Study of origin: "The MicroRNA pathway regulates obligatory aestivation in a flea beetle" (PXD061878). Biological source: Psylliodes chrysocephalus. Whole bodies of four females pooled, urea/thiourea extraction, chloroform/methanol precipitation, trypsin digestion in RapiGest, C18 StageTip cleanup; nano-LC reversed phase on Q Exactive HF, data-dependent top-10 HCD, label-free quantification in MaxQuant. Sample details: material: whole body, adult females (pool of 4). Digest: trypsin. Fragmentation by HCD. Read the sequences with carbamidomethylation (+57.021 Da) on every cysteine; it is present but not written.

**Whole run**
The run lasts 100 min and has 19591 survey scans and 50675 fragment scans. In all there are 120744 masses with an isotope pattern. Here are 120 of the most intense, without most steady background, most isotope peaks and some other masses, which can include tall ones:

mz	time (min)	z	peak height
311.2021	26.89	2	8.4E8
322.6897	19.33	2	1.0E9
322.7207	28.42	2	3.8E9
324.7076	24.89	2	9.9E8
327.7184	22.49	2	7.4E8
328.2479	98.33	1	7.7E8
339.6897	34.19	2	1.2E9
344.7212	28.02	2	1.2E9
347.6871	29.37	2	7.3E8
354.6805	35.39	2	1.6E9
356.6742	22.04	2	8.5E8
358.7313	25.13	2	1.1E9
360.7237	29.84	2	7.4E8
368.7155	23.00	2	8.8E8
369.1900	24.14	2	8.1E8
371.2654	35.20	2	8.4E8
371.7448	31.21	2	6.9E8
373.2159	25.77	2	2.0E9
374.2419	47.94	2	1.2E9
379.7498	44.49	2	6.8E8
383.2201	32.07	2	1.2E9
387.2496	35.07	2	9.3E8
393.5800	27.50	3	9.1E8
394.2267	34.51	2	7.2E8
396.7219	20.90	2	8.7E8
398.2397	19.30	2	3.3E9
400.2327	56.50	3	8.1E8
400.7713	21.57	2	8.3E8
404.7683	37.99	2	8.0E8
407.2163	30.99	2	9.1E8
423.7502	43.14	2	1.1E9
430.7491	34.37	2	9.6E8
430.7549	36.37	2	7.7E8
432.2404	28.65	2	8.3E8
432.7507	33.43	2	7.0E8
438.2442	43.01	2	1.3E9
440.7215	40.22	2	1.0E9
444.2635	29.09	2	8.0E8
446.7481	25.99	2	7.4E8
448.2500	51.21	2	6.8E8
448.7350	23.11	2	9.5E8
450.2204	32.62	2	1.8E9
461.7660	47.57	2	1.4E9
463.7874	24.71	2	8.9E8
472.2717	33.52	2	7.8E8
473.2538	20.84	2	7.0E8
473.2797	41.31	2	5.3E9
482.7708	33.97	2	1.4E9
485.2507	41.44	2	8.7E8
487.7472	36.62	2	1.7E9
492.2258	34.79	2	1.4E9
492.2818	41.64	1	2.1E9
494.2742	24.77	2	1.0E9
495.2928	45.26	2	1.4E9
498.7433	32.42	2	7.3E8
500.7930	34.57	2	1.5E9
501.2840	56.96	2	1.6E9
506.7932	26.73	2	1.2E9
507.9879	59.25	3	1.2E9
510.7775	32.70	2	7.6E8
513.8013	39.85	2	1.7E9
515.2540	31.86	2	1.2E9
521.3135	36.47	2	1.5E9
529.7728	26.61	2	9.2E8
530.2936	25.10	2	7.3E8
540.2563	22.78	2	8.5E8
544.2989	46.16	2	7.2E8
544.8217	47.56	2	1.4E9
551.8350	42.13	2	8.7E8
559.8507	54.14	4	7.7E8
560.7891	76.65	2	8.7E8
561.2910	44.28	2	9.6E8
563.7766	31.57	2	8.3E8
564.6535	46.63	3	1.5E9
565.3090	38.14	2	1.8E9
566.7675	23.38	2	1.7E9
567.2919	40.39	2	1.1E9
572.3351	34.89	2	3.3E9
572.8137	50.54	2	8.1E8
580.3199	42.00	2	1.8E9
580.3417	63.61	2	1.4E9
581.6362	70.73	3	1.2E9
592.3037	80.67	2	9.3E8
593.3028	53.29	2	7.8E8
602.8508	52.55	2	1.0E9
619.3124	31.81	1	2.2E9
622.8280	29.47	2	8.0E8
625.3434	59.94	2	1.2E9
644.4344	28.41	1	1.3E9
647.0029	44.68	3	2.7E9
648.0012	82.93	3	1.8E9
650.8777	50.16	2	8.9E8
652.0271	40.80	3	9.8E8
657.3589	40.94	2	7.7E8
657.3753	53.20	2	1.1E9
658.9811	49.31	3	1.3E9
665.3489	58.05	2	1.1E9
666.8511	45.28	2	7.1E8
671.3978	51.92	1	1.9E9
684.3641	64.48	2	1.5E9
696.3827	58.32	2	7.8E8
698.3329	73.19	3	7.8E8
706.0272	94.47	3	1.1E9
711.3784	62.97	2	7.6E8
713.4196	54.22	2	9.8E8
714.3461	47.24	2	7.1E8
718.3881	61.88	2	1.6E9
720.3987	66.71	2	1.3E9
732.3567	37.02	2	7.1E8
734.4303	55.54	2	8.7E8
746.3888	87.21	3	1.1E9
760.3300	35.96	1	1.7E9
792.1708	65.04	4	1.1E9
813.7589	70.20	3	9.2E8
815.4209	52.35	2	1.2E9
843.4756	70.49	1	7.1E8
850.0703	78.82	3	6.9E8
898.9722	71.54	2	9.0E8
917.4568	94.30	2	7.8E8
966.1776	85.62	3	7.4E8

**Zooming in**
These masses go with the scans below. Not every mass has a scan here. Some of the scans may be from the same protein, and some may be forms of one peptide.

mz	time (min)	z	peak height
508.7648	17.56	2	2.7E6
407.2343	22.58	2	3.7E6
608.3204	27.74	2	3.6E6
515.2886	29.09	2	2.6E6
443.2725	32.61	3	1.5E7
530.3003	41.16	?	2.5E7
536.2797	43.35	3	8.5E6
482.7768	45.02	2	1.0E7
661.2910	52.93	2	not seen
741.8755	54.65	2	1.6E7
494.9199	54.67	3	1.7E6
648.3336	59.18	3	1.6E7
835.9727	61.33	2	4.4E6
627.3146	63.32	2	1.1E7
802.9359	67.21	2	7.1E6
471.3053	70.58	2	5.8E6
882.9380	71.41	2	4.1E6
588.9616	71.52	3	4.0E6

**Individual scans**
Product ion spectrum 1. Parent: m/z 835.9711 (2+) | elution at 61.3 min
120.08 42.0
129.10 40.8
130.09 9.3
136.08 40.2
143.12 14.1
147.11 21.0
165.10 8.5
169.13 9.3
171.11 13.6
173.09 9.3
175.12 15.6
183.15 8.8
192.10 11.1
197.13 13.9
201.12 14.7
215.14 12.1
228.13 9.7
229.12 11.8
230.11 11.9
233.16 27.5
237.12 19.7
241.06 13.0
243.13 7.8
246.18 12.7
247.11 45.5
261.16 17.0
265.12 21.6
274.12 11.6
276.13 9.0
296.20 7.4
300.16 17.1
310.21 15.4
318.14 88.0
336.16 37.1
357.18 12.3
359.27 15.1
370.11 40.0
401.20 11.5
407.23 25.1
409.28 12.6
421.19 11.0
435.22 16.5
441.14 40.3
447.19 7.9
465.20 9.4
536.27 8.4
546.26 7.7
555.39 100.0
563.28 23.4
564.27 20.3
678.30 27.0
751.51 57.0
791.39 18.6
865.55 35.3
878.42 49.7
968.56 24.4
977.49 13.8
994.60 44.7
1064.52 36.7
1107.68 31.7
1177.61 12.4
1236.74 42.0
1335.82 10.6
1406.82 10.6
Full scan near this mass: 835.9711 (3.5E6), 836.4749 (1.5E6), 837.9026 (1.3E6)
Explained peaks: y(1) +K at 147.11; y(2) +V at 246.18; y(3) +L at 359.27; y(5) +PV at 555.39; y(7) +PV at 751.51; y(8) +N at 865.55; y(9) +E at 994.60; y(10) +I at 1107.68; y(13) +AVE at 1406.82; b(2) +YT at 265.12; b(3) +A at 336.16; b(4) +V at 435.22; b(5) +E at 564.27; y(1)-H2O at 129.10; y(1)-NH3 at 130.09; b(2)-H2O at 247.11; b(3)-H2O at 318.14; b(5)-H2O at 546.26; a(2) at 237.12; a(4) at 407.23; a(5) at 536.27; int. AV-CO at 143.12; int. PV-CO at 169.13; int. AV at 171.11; int. TA at 173.09; int. PV at 197.13; int. VE-CO at 201.12; int. EI-CO at 215.14; int. VE at 229.12; int. EI at 243.13; int. VPV at 296.20; int. AVE at 300.16; int. PVL at 310.21; int. IEN at 357.18; int. TAVE at 401.20; int. VPVL at 409.28; imm(Y) at 136.08
Best hit: YTAVEIENPVPVLVK - 99%
Source protein: Bifunctional glutamate/proline--tRNA ligase (PSYICH_LOCUS12295, A0A9P0GDY6)

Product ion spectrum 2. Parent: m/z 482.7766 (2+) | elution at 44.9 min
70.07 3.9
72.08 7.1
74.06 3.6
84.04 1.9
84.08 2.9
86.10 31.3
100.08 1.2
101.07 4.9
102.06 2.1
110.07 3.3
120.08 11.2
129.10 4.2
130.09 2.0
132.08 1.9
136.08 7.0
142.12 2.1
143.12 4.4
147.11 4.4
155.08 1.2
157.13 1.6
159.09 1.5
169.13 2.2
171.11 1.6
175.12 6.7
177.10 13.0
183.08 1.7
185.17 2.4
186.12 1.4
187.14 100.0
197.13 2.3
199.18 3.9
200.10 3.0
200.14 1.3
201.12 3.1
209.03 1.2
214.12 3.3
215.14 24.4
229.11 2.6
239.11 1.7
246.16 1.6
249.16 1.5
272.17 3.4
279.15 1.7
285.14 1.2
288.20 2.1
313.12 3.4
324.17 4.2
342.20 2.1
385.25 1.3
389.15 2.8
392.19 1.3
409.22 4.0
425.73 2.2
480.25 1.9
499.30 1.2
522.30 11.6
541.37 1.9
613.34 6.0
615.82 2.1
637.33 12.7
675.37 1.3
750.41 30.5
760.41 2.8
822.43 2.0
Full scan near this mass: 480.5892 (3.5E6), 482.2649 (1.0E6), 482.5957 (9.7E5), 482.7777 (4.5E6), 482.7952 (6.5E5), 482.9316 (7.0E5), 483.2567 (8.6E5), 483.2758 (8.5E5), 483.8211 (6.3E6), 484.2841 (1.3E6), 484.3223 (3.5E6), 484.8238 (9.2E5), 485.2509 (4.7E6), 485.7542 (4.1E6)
Explained peaks: y(1) +R at 175.12; y(2) +A at 246.16; y(3) +Y at 409.22; y(4) +L at 522.30; y(5) +D at 637.33; y(6) +L at 750.41; b(2) +TI at 215.14; y(3)-NH3 at 392.19; b(2)-H2O at 197.13; a(1) at 74.06; a(2) at 187.14; int. ILD at 342.20; imm(L/I) at 86.10; imm(Y) at 136.08
Best hit: TILDLYAR - 99%
Source protein: Bifunctional glutamate/proline--tRNA ligase (PSYICH_LOCUS12295, A0A9P0GDY6)

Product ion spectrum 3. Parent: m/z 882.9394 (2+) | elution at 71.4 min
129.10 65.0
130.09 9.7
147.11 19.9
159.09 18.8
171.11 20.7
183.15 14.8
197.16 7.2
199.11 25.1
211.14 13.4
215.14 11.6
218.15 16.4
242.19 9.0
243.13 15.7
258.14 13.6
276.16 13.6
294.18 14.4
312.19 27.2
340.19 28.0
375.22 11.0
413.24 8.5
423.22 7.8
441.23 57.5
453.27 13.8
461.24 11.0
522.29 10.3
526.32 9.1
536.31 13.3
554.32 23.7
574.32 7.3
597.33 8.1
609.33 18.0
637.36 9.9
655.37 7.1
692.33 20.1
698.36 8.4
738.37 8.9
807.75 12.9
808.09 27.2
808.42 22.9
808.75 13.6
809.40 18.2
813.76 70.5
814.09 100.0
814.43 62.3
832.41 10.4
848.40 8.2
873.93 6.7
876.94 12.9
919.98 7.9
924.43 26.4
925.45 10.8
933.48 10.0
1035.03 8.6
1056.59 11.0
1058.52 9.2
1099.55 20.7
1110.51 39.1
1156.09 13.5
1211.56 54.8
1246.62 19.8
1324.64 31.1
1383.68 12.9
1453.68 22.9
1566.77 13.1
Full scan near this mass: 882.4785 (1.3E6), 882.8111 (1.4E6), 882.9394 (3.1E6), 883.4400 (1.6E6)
Explained peaks: y(1) +K at 147.11; y(2) +E at 276.16; y(3) +V at 375.22; y(4) +F at 522.29; y(5) +S at 609.33; y(6) +E at 738.37; y(7) +A at 809.40; y(8) +D at 924.43; y(9) +W at 1110.51; y(10) +T at 1211.56; y(11) +L at 1324.64; y(12) +E at 1453.68; y(13) +L at 1566.77; y(14)^2 +P at 832.41; b(2) +TP at 199.11; b(3) +L at 312.19; b(4) +E at 441.23; b(5) +L at 554.32; b(6) +T at 655.37; y(1)-H2O at 129.10; y(1)-NH3 at 130.09; y(2)-H2O at 258.14; b(3)-H2O at 294.18; b(4)-H2O at 423.22; b(5)-H2O at 536.31; b(6)-H2O at 637.36; a(2) at 171.11; a(4) at 413.24; a(5) at 526.32; prec-H2O^2 at 873.93; int. PL-CO at 183.15; int. PL at 211.14; int. LT at 215.14; int. LE at 243.13; int. PLE at 340.19; int. PLEL at 453.27; imm(W) at 159.09
Best hit: TPLELTWDAESFVEK - 99%
Source protein: Bifunctional glutamate/proline--tRNA ligase (PSYICH_LOCUS12295, A0A9P0GDY6)

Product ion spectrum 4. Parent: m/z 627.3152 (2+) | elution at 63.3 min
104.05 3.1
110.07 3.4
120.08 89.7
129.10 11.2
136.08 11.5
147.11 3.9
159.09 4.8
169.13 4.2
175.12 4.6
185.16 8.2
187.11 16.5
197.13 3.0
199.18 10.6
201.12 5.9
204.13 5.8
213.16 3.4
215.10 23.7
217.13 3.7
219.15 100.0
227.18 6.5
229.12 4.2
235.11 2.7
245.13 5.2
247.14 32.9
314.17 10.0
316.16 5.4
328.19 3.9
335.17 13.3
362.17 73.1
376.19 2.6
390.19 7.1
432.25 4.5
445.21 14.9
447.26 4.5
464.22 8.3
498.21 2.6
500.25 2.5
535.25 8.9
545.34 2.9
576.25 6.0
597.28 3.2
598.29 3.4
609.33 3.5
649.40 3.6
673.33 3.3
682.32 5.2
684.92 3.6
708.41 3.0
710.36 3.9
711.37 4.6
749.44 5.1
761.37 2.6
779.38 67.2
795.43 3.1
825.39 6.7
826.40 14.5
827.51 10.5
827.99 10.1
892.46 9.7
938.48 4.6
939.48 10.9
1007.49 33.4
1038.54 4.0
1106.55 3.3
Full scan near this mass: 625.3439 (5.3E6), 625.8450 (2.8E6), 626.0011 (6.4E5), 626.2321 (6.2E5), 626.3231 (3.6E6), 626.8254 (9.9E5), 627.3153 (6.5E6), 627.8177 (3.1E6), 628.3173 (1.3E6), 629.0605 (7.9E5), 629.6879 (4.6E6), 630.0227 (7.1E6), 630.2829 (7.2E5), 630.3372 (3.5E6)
Explained peaks: y(1) +K at 147.11; y(2) +G at 204.13; y(3) +M at 335.17; y(4) +E at 464.22; y(5) +A at 535.25; y(6) +F at 682.32; y(7) +P at 779.38; y(7)^2 at 390.19; y(8) +L at 892.46; y(9) +D at 1007.49; y(10) +V at 1106.55; b(2) +FV at 247.14; b(3) +D at 362.17; y(1)-H2O at 129.10; y(2)-NH3 at 187.11; y(7)-H2O at 761.37; a(2) at 219.15; int. DL-CO at 201.12; int. VD at 215.10; int. PF-CO at 217.13; int. DL at 229.12; int. PF at 245.13; int. PFA at 316.16; int. VDL at 328.19; int. PFAE at 445.21; int. PFAEM at 576.25; imm(M) at 104.05; imm(F) at 120.08
Best hit: FVDLPFAEMGK - 99%
Source protein: Bifunctional glutamate/proline--tRNA ligase (PSYICH_LOCUS12295, A0A9P0GDY6)

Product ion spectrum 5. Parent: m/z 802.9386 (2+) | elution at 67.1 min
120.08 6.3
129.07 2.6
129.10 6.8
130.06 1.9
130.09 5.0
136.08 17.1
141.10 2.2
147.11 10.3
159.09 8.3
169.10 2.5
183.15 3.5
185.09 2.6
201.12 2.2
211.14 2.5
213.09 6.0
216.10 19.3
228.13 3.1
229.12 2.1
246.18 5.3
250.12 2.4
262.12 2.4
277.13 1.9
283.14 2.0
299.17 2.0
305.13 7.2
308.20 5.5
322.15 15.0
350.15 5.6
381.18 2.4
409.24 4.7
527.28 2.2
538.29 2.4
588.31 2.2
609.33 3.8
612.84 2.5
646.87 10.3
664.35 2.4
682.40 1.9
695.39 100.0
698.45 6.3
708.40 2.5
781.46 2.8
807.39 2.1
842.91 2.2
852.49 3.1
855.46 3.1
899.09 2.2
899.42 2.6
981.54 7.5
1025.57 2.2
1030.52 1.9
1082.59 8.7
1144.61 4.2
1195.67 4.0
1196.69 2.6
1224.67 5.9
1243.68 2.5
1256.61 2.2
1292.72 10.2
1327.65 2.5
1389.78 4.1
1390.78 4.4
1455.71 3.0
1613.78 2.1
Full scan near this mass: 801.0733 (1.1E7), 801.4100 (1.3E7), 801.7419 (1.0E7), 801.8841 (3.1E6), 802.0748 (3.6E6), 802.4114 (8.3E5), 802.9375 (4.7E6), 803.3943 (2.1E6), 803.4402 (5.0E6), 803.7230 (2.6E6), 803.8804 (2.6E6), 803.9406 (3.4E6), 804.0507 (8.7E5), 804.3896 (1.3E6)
Explained peaks: y(1) +K at 147.11; y(2) +V at 246.18; y(3) +Y at 409.24; y(4) +E at 538.29; y(5) +A at 609.33; y(6) +V at 708.40; y(7) +F at 855.46; y(9) +GL at 1025.57; y(10) +G at 1082.59; y(11) +L at 1195.67; y(12) +P at 1292.72; y(12)^2 at 646.87; y(13) +P at 1389.78; y(13)^2 at 695.39; b(2) +TN at 216.10; y(1)-H2O at 129.10; y(1)-NH3 at 130.09; int. PL-CO at 183.15; int. PL at 211.14; int. LGG at 228.13; int. PPL at 308.20; imm(F) at 120.08; imm(Y) at 136.08; y(13) M+1 at 1390.78
Best hit: TNPPLGGLFVAEYVK - 99%
Source protein: Bifunctional glutamate/proline--tRNA ligase (PSYICH_LOCUS12295, A0A9P0GDY6)

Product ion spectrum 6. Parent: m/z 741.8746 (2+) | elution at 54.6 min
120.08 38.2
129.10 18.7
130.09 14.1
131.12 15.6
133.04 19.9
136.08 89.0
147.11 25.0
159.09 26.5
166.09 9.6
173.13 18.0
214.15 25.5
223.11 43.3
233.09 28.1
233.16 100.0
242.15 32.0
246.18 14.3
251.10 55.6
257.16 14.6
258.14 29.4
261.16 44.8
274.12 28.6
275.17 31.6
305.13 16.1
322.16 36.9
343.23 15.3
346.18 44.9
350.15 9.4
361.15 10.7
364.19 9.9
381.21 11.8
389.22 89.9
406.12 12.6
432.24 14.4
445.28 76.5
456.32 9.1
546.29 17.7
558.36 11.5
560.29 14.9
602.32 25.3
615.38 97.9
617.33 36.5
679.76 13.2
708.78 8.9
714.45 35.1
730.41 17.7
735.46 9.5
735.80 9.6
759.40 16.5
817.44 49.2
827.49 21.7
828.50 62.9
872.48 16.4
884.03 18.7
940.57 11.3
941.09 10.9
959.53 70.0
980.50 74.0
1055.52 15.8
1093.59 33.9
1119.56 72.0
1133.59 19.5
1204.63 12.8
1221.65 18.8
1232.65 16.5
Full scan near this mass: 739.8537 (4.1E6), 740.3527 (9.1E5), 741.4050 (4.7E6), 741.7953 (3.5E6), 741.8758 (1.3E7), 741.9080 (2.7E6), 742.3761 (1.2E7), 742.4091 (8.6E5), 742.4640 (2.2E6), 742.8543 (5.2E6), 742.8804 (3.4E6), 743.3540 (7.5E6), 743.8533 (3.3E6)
Explained peaks: y(1) +K at 147.11; y(2) +V at 246.18; y(7) at 759.40; y(8) +L at 872.48; y(10) +NF at 1133.59; b(2) +WY at 350.15; y(1)-H2O at 129.10; y(1)-NH3 at 130.09; a(2) at 322.16; imm(F) at 120.08; imm(Y) at 136.08; imm(W) at 159.09
Best hit: WYNFLNAQEAVK - 90%
Source protein: Bifunctional glutamate/proline--tRNA ligase (PSYICH_LOCUS12295, A0A9P0GDY6)
Likely also present: FIQIYSLANGEVK, 2+, precursor 741.40. Ions: b(2) at 261.16; b(3) at 389.22; y(4) at 432.24; y(5) at 546.29; y(6) at 617.33; y(7) at 730.41; y(8) at 817.44; y(9) at 980.50; y(10) at 1093.59; y(11) at 1221.65

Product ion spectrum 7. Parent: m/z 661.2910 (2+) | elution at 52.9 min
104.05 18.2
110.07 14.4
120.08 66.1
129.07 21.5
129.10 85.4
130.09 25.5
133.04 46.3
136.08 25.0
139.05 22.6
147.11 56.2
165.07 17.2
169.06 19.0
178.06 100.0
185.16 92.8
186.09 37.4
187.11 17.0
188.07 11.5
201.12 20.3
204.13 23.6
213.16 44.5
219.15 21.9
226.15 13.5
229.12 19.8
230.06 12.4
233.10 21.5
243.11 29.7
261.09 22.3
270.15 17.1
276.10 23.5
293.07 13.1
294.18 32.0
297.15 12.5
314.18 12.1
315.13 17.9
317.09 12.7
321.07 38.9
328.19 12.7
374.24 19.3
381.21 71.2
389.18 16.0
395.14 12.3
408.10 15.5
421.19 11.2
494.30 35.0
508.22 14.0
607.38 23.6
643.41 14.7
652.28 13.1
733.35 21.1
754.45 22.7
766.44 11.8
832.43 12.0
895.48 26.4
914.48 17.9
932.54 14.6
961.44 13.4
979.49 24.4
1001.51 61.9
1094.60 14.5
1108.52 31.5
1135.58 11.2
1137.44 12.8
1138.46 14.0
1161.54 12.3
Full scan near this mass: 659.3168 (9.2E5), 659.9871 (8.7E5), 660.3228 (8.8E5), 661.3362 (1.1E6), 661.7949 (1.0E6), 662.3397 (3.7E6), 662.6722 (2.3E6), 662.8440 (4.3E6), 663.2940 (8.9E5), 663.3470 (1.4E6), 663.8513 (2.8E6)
Explained peaks: y(1) +K at 147.11; y(2) +F at 294.18; y(3) +S at 381.21; y(4) +L at 494.30; y(5) +L at 607.38; y(6) +F at 754.45; y(7) +C at 914.48; y(8) +S at 1001.51; y(9) +C at 1161.54; b(2) +CC at 321.07; b(3) +S at 408.10; y(1)-H2O at 129.10; y(1)-NH3 at 130.09; a(1) at 133.04; a(2) at 293.07; int. SCF at 395.14; int. CFL at 421.19; int. SCFL at 508.22; imm(F) at 120.08
Best hit: CCSCFLLSFK - 99%
Source protein: Cellulase (PSYICH_LOCUS4951, A0A9P0GBD6)

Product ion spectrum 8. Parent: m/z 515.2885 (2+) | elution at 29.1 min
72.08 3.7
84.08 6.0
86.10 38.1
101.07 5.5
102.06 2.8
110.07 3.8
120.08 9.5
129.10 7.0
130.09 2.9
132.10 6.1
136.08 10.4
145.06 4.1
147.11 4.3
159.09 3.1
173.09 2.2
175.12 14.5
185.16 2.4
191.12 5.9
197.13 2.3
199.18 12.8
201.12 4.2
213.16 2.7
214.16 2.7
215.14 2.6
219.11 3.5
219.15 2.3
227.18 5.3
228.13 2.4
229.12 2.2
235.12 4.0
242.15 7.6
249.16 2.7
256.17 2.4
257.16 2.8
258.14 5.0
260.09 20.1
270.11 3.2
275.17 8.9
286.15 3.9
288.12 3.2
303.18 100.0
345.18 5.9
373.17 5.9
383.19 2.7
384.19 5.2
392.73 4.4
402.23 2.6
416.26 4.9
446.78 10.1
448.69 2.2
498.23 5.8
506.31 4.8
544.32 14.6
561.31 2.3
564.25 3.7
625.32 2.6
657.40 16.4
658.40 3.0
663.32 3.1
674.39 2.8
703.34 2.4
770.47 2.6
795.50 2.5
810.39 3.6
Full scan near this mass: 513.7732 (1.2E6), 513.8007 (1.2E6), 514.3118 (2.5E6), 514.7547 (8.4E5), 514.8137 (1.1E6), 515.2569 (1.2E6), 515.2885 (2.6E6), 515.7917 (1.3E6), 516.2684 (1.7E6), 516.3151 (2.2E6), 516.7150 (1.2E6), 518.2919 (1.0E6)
Explained peaks: y(1) +R at 175.12; y(2) +Q at 303.18; y(3) +L at 416.26; y(4) +Q at 544.32; y(5) +I at 657.40; b(2) +SG at 145.06; b(3) +D at 260.09; b(4) +I at 373.17; a(4) at 345.18; int. II-CO at 199.18; int. DI-CO at 201.12; int. IQ-CO at 214.16; int. II at 227.18; int. DI at 229.12; int. IQ at 242.15; imm(L/I) at 86.10; imm(Q) at 101.07
Best hit: SGDIIQLQR - 99%
Source protein: Bifunctional glutamate/proline--tRNA ligase (PSYICH_LOCUS12295, A0A9P0GDY6)

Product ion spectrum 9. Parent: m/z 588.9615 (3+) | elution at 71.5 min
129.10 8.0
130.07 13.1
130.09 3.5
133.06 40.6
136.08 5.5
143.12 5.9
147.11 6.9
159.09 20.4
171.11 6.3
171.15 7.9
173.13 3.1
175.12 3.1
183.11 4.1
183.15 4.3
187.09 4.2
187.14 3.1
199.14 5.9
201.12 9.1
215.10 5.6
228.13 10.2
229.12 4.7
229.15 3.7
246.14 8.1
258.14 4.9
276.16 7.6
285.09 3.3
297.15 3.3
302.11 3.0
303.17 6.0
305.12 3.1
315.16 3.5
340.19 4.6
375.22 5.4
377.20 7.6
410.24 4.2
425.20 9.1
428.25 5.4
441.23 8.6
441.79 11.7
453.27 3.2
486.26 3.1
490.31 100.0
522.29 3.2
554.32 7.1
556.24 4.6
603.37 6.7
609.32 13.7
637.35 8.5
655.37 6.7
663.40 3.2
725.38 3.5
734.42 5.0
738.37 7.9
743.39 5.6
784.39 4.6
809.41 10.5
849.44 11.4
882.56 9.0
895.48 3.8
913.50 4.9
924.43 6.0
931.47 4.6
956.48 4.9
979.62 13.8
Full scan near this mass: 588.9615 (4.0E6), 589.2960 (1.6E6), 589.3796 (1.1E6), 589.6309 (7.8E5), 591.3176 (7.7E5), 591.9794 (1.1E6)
The same neutral mass as scan 3, in a different charge state and at about the same time. Recurring here: that scan's y(1), y(2), y(3), y(4), y(5), y(6), y(7) and y(8).
Explained peaks: y(1) +K at 147.11; y(2) +E at 276.16; y(3) +V at 375.22; y(4) +F at 522.29; y(5) +S at 609.32; y(6) +E at 738.37; y(7) +A at 809.41; y(8) +D at 924.43; b(4) at 441.23; b(5) +L at 554.32; b(6) +T at 655.37; b(8) +WD at 956.48; y(1)-H2O at 129.10; y(1)-NH3 at 130.09; y(2)-H2O at 258.14; b(6)-H2O at 637.35; a(2) at 171.11; int. PLE at 340.19; imm(W) at 159.09
Best hit: TPLELTWDAESFVEK - 99%
Source protein: Bifunctional glutamate/proline--tRNA ligase (PSYICH_LOCUS12295, A0A9P0GDY6)

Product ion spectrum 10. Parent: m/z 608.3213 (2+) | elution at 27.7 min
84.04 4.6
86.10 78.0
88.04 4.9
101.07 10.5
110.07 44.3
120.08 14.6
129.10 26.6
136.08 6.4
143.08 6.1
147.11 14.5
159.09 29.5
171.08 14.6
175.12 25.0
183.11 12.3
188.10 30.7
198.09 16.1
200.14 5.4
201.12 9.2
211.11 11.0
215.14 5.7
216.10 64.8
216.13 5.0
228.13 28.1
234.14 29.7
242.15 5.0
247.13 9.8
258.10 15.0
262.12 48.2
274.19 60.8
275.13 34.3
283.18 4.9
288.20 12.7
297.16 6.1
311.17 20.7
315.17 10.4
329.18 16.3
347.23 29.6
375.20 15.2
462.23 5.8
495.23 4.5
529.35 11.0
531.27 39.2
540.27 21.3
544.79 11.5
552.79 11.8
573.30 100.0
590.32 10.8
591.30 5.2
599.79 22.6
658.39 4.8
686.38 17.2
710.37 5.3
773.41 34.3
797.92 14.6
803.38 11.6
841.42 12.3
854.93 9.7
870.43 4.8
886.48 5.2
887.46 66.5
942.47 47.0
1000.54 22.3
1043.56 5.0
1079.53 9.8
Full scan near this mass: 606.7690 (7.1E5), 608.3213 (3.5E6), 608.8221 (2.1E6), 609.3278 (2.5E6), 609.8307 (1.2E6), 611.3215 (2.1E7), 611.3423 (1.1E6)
Explained peaks: y(1) +R at 175.12; y(2) +V at 274.19; y(5) +PSD at 573.30; y(6) +L at 686.38; y(7) +S at 773.41; y(8) +N at 887.46; y(9) +L at 1000.54; b(2) +NT at 216.10; b(3) +L at 329.18; y(8)-NH3 at 870.43; b(2)-H2O at 198.09; b(3)-H2O at 311.17; a(2) at 188.10; int. SL-H2O at 183.11; int. LN-CO at 200.14; int. SL at 201.12; int. TL at 215.14; int. LN at 228.13; int. LNS-H2O at 297.16; int. LNS at 315.17; imm(L/I) at 86.10; imm(D) at 88.04
Best hit: NTLNSLPSDVR - 99%
Source protein: Bifunctional glutamate/proline--tRNA ligase (PSYICH_LOCUS12295, A0A9P0GDY6)

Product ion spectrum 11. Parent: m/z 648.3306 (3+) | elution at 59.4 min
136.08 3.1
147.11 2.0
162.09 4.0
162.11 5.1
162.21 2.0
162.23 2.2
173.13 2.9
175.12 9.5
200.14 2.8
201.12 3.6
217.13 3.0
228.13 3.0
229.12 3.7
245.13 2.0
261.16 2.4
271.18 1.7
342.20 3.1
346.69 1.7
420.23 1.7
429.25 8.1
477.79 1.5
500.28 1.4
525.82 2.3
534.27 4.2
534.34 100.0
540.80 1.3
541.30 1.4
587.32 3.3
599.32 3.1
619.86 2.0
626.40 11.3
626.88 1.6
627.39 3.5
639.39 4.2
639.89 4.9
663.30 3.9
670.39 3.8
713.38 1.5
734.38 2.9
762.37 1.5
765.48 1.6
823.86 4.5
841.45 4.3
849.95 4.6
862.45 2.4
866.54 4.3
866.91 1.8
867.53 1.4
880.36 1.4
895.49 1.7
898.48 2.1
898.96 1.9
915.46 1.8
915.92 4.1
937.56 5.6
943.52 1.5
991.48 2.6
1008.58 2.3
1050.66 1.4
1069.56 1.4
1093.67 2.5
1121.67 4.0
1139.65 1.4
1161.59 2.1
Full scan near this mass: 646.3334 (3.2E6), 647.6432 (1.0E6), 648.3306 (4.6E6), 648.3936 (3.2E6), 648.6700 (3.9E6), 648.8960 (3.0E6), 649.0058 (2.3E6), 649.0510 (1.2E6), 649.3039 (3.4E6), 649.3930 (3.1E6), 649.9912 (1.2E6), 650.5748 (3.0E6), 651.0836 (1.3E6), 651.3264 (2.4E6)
Explained peaks: y(1) +K at 147.11; y(2) +N at 261.16; y(8) at 943.52; y(9)^2 +H at 540.80; y(16)-NH3^2 at 898.48
Best hit: EGENATFIHWGNLLVNK isolated at M+1 - 45%; EGEN(deam)ATFIHWGNLLVNK - 5%; GMVSTILHDIMNQLENK - 5%; another sequence or form - 45%
Source protein: Bifunctional glutamate/proline--tRNA ligase (PSYICH_LOCUS12295, A0A9P0GDY6), if the peptide is right

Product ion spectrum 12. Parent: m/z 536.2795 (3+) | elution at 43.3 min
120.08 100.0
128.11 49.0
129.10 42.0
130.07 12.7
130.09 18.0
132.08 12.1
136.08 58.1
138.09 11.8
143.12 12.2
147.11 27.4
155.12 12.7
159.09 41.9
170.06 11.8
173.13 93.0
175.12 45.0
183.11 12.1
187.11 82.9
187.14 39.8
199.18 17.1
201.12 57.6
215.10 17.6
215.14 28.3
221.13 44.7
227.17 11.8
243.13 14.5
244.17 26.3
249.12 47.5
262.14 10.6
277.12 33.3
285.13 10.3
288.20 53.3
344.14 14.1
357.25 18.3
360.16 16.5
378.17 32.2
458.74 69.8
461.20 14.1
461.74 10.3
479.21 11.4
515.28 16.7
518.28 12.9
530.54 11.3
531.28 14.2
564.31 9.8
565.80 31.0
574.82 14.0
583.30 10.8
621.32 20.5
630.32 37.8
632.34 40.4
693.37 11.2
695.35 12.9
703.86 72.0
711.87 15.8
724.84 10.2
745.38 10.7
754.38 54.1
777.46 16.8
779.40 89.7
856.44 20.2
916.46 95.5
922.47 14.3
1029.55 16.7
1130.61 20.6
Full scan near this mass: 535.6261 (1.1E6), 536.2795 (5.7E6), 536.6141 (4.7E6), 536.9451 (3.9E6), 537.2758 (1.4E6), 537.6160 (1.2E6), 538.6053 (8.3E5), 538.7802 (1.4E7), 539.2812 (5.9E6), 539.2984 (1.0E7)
Explained peaks: y(1) +R at 175.12; y(2) +I at 288.20; y(5) +TNE at 632.34; y(6) +F at 779.40; y(7) +H at 916.46; y(7)^2 at 458.74; y(8) +I at 1029.55; y(9)^2 +T at 565.80; y(10)^2 +E at 630.32; y(11)^2 +F at 703.86; y(12)^2 +T at 754.38; b(2) +VT at 201.12; y(10)-H2O^2 at 621.32; y(11)-NH3^2 at 695.35; y(12)-H2O^2 at 745.38; b(2)-H2O at 183.11; a(2) at 173.13; int. TI-CO at 187.14; int. TI at 215.14; int. TF-CO at 221.13; int. EI at 243.13; int. TF at 249.12; int. FE at 277.12; int. HF at 285.13; int. TFE-H2O at 360.16; int. TFE at 378.17; int. TFET at 479.21; imm(F) at 120.08
Best hit: VTFETIHFTNEIR - 99%
Source protein: Uncharacterized protein (PSYICH_LOCUS12013, A0A9P0GJ02)

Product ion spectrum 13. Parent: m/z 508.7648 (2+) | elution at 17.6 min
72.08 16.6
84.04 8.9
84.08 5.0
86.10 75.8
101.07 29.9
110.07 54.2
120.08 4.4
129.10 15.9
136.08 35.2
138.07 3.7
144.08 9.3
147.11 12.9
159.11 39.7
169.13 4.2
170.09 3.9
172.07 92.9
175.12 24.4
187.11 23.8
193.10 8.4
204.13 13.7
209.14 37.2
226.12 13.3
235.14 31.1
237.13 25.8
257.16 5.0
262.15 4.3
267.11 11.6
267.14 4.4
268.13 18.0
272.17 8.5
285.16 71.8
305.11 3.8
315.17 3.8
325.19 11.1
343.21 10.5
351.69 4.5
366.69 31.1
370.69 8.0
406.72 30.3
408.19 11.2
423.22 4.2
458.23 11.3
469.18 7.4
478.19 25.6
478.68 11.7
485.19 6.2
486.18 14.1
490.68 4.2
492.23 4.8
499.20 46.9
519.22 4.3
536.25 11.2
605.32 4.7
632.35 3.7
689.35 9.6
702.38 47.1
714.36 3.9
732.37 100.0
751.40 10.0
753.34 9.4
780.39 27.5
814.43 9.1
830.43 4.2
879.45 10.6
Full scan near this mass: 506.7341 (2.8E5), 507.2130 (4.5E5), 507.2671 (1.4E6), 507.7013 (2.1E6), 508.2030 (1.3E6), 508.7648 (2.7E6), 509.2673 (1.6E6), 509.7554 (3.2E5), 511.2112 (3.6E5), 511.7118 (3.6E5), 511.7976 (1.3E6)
Explained peaks: y(1) +K at 147.11; y(3) +TC at 408.19; y(4) +Q at 536.25; y(6) +PV at 732.37; y(6)^2 at 366.69; b(2) +NG at 172.07; b(3) +I at 285.16; y(1)-H2O at 129.10; y(4)-NH3 at 519.22; y(6)-H2O at 714.36; b(3)-H2O at 267.14; b(3)-NH3 at 268.13; a(2) at 144.08; a(3) at 257.16; int. PVQ at 325.19; imm(V) at 72.08; imm(Q-NH3) at 84.04; imm(K-NH3) at 84.08; imm(L/I) at 86.10; imm(Q) at 101.07
Best hit: NGIPVQTCK - 95%
Source protein: Cellulase (PSYICH_LOCUS4951, A0A9P0GBD6)

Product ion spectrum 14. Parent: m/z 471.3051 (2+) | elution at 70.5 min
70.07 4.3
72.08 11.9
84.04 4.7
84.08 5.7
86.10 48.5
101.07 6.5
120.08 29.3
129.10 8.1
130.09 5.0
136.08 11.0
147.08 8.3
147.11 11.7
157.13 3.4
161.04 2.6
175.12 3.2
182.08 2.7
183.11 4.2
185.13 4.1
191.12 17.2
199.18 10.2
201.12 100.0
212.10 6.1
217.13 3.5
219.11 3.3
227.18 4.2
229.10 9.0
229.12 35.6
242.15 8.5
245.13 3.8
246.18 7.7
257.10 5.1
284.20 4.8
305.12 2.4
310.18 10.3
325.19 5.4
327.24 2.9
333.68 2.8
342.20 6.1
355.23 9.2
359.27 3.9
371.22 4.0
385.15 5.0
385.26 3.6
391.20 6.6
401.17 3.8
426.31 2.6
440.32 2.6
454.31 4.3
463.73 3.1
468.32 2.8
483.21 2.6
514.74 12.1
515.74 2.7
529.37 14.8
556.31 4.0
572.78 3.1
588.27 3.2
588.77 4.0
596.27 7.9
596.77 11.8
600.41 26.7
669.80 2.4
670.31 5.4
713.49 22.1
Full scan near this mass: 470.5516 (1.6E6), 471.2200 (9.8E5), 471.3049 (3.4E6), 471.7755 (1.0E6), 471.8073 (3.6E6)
Explained peaks: y(1) +K at 147.11; y(2) +V at 246.18; y(3) +L at 359.27; y(5) +GL at 529.37; y(6) +A at 600.41; y(7) +L at 713.49; b(2) +DL at 229.12; b(3) +L at 342.20; y(1)-H2O at 129.10; y(1)-NH3 at 130.09; a(2) at 201.12; int. LA-CO at 157.13; int. LA at 185.13; int. LL-CO at 199.18; int. LL at 227.18; int. LAG at 242.15; int. GLL at 284.20; int. LLAG at 355.23; imm(V) at 72.08; imm(K-NH3) at 84.08; imm(L/I) at 86.10
Best hit: DLLAGLLVK - 98%
Source protein: non-specific serine/threonine protein kinase (PSYICH_LOCUS9142, A0A9P0D2S4)

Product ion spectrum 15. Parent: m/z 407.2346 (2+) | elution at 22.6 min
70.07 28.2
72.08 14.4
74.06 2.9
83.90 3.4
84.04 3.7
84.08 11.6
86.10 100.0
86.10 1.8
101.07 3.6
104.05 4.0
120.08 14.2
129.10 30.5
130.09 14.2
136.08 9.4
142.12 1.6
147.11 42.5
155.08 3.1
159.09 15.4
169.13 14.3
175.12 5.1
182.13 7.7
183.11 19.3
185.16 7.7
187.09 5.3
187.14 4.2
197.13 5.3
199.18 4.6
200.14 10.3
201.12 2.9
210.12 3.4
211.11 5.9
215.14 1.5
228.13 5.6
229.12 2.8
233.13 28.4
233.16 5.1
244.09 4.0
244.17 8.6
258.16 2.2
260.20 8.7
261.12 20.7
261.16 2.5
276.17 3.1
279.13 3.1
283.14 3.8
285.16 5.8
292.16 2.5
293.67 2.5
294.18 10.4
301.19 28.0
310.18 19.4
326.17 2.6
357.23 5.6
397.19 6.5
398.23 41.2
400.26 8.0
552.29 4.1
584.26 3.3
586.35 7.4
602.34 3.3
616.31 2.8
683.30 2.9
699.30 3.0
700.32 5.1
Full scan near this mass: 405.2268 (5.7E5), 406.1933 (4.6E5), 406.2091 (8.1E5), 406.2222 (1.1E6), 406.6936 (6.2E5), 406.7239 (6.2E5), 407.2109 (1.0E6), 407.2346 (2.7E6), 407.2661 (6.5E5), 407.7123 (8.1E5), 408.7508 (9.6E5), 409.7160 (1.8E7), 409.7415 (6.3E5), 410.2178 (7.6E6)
Explained peaks: y(1) +K at 147.11; y(2) +P at 244.17; y(3) +G at 301.19; y(4) +V at 400.26; y(5)^2 +W at 293.67; b(2) +QV at 228.13; y(1)-H2O at 129.10; y(1)-NH3 at 130.09; y(5)-NH3^2 at 285.16; b(2)-H2O at 210.12; b(2)-NH3 at 211.11; b(3)-NH3 at 397.19; b(5)-H2O at 552.29; a(1) at 101.07; a(2) at 200.14; prec-H2O^2 at 398.23; imm(P) at 70.07; imm(V) at 72.08; imm(Q-NH3) at 84.04; imm(K-NH3) at 84.08; imm(W) at 159.09
Best hit: QVWVGPK - 98%
Source protein: Bifunctional glutamate/proline--tRNA ligase (PSYICH_LOCUS12295, A0A9P0GDY6)

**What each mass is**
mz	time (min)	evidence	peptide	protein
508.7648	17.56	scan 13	NGIPVQTCK	Cellulase (A0A9P0GBD6)
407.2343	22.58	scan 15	QVWVGPK	Bifunctional glutamate/proline--tRNA ligase (A0A9P0GDY6)
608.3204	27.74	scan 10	NTLNSLPSDVR	Bifunctional glutamate/proline--tRNA ligase (A0A9P0GDY6)
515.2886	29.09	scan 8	SGDIIQLQR	Bifunctional glutamate/proline--tRNA ligase (A0A9P0GDY6)
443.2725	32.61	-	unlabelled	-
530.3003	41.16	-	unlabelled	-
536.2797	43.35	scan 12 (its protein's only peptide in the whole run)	VTFETIHFTNEIR	Uncharacterized protein (A0A9P0GJ02) (rests on one peptide)
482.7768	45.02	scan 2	TILDLYAR	Bifunctional glutamate/proline--tRNA ligase (A0A9P0GDY6)
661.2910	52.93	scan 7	CCSCFLLSFK	Cellulase (A0A9P0GBD6)
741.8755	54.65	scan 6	WYNFLNAQEAVK	Bifunctional glutamate/proline--tRNA ligase (A0A9P0GDY6)
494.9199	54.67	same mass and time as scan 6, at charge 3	WYNFLNAQEAVK	Bifunctional glutamate/proline--tRNA ligase (A0A9P0GDY6)
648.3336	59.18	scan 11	EGENATFIHWGNLLVNK isolated at M+1 (only a guess)	Bifunctional glutamate/proline--tRNA ligase (A0A9P0GDY6), if the peptide is right
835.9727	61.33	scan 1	YTAVEIENPVPVLVK	Bifunctional glutamate/proline--tRNA ligase (A0A9P0GDY6)
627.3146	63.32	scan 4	FVDLPFAEMGK	Bifunctional glutamate/proline--tRNA ligase (A0A9P0GDY6)
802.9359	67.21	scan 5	TNPPLGGLFVAEYVK	Bifunctional glutamate/proline--tRNA ligase (A0A9P0GDY6)
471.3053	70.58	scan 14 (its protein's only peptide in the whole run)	DLLAGLLVK	non-specific serine/threonine protein kinase (A0A9P0D2S4) (rests on one peptide)
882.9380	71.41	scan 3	TPLELTWDAESFVEK	Bifunctional glutamate/proline--tRNA ligase (A0A9P0GDY6)
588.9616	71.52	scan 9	TPLELTWDAESFVEK	Bifunctional glutamate/proline--tRNA ligase (A0A9P0GDY6)

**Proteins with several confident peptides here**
- Scans 1, 2, 3, 4, 5, 6, 8, 9, 10 and 15: 9 peptides of Bifunctional glutamate/proline--tRNA ligase (PSYICH_LOCUS12295, A0A9P0GDY6). These scans cover residues 8-22, 27-41, 145-167, 194-204, 514-528, 550-556, 672-680 and 1310-1317 of its 1637 residues. Scan 11 may belong here too.
- Scans 7 and 13: 2 peptides of Cellulase (PSYICH_LOCUS4951, A0A9P0GBD6). These scans cover residues 59-67 and 123-132 of its 243 residues.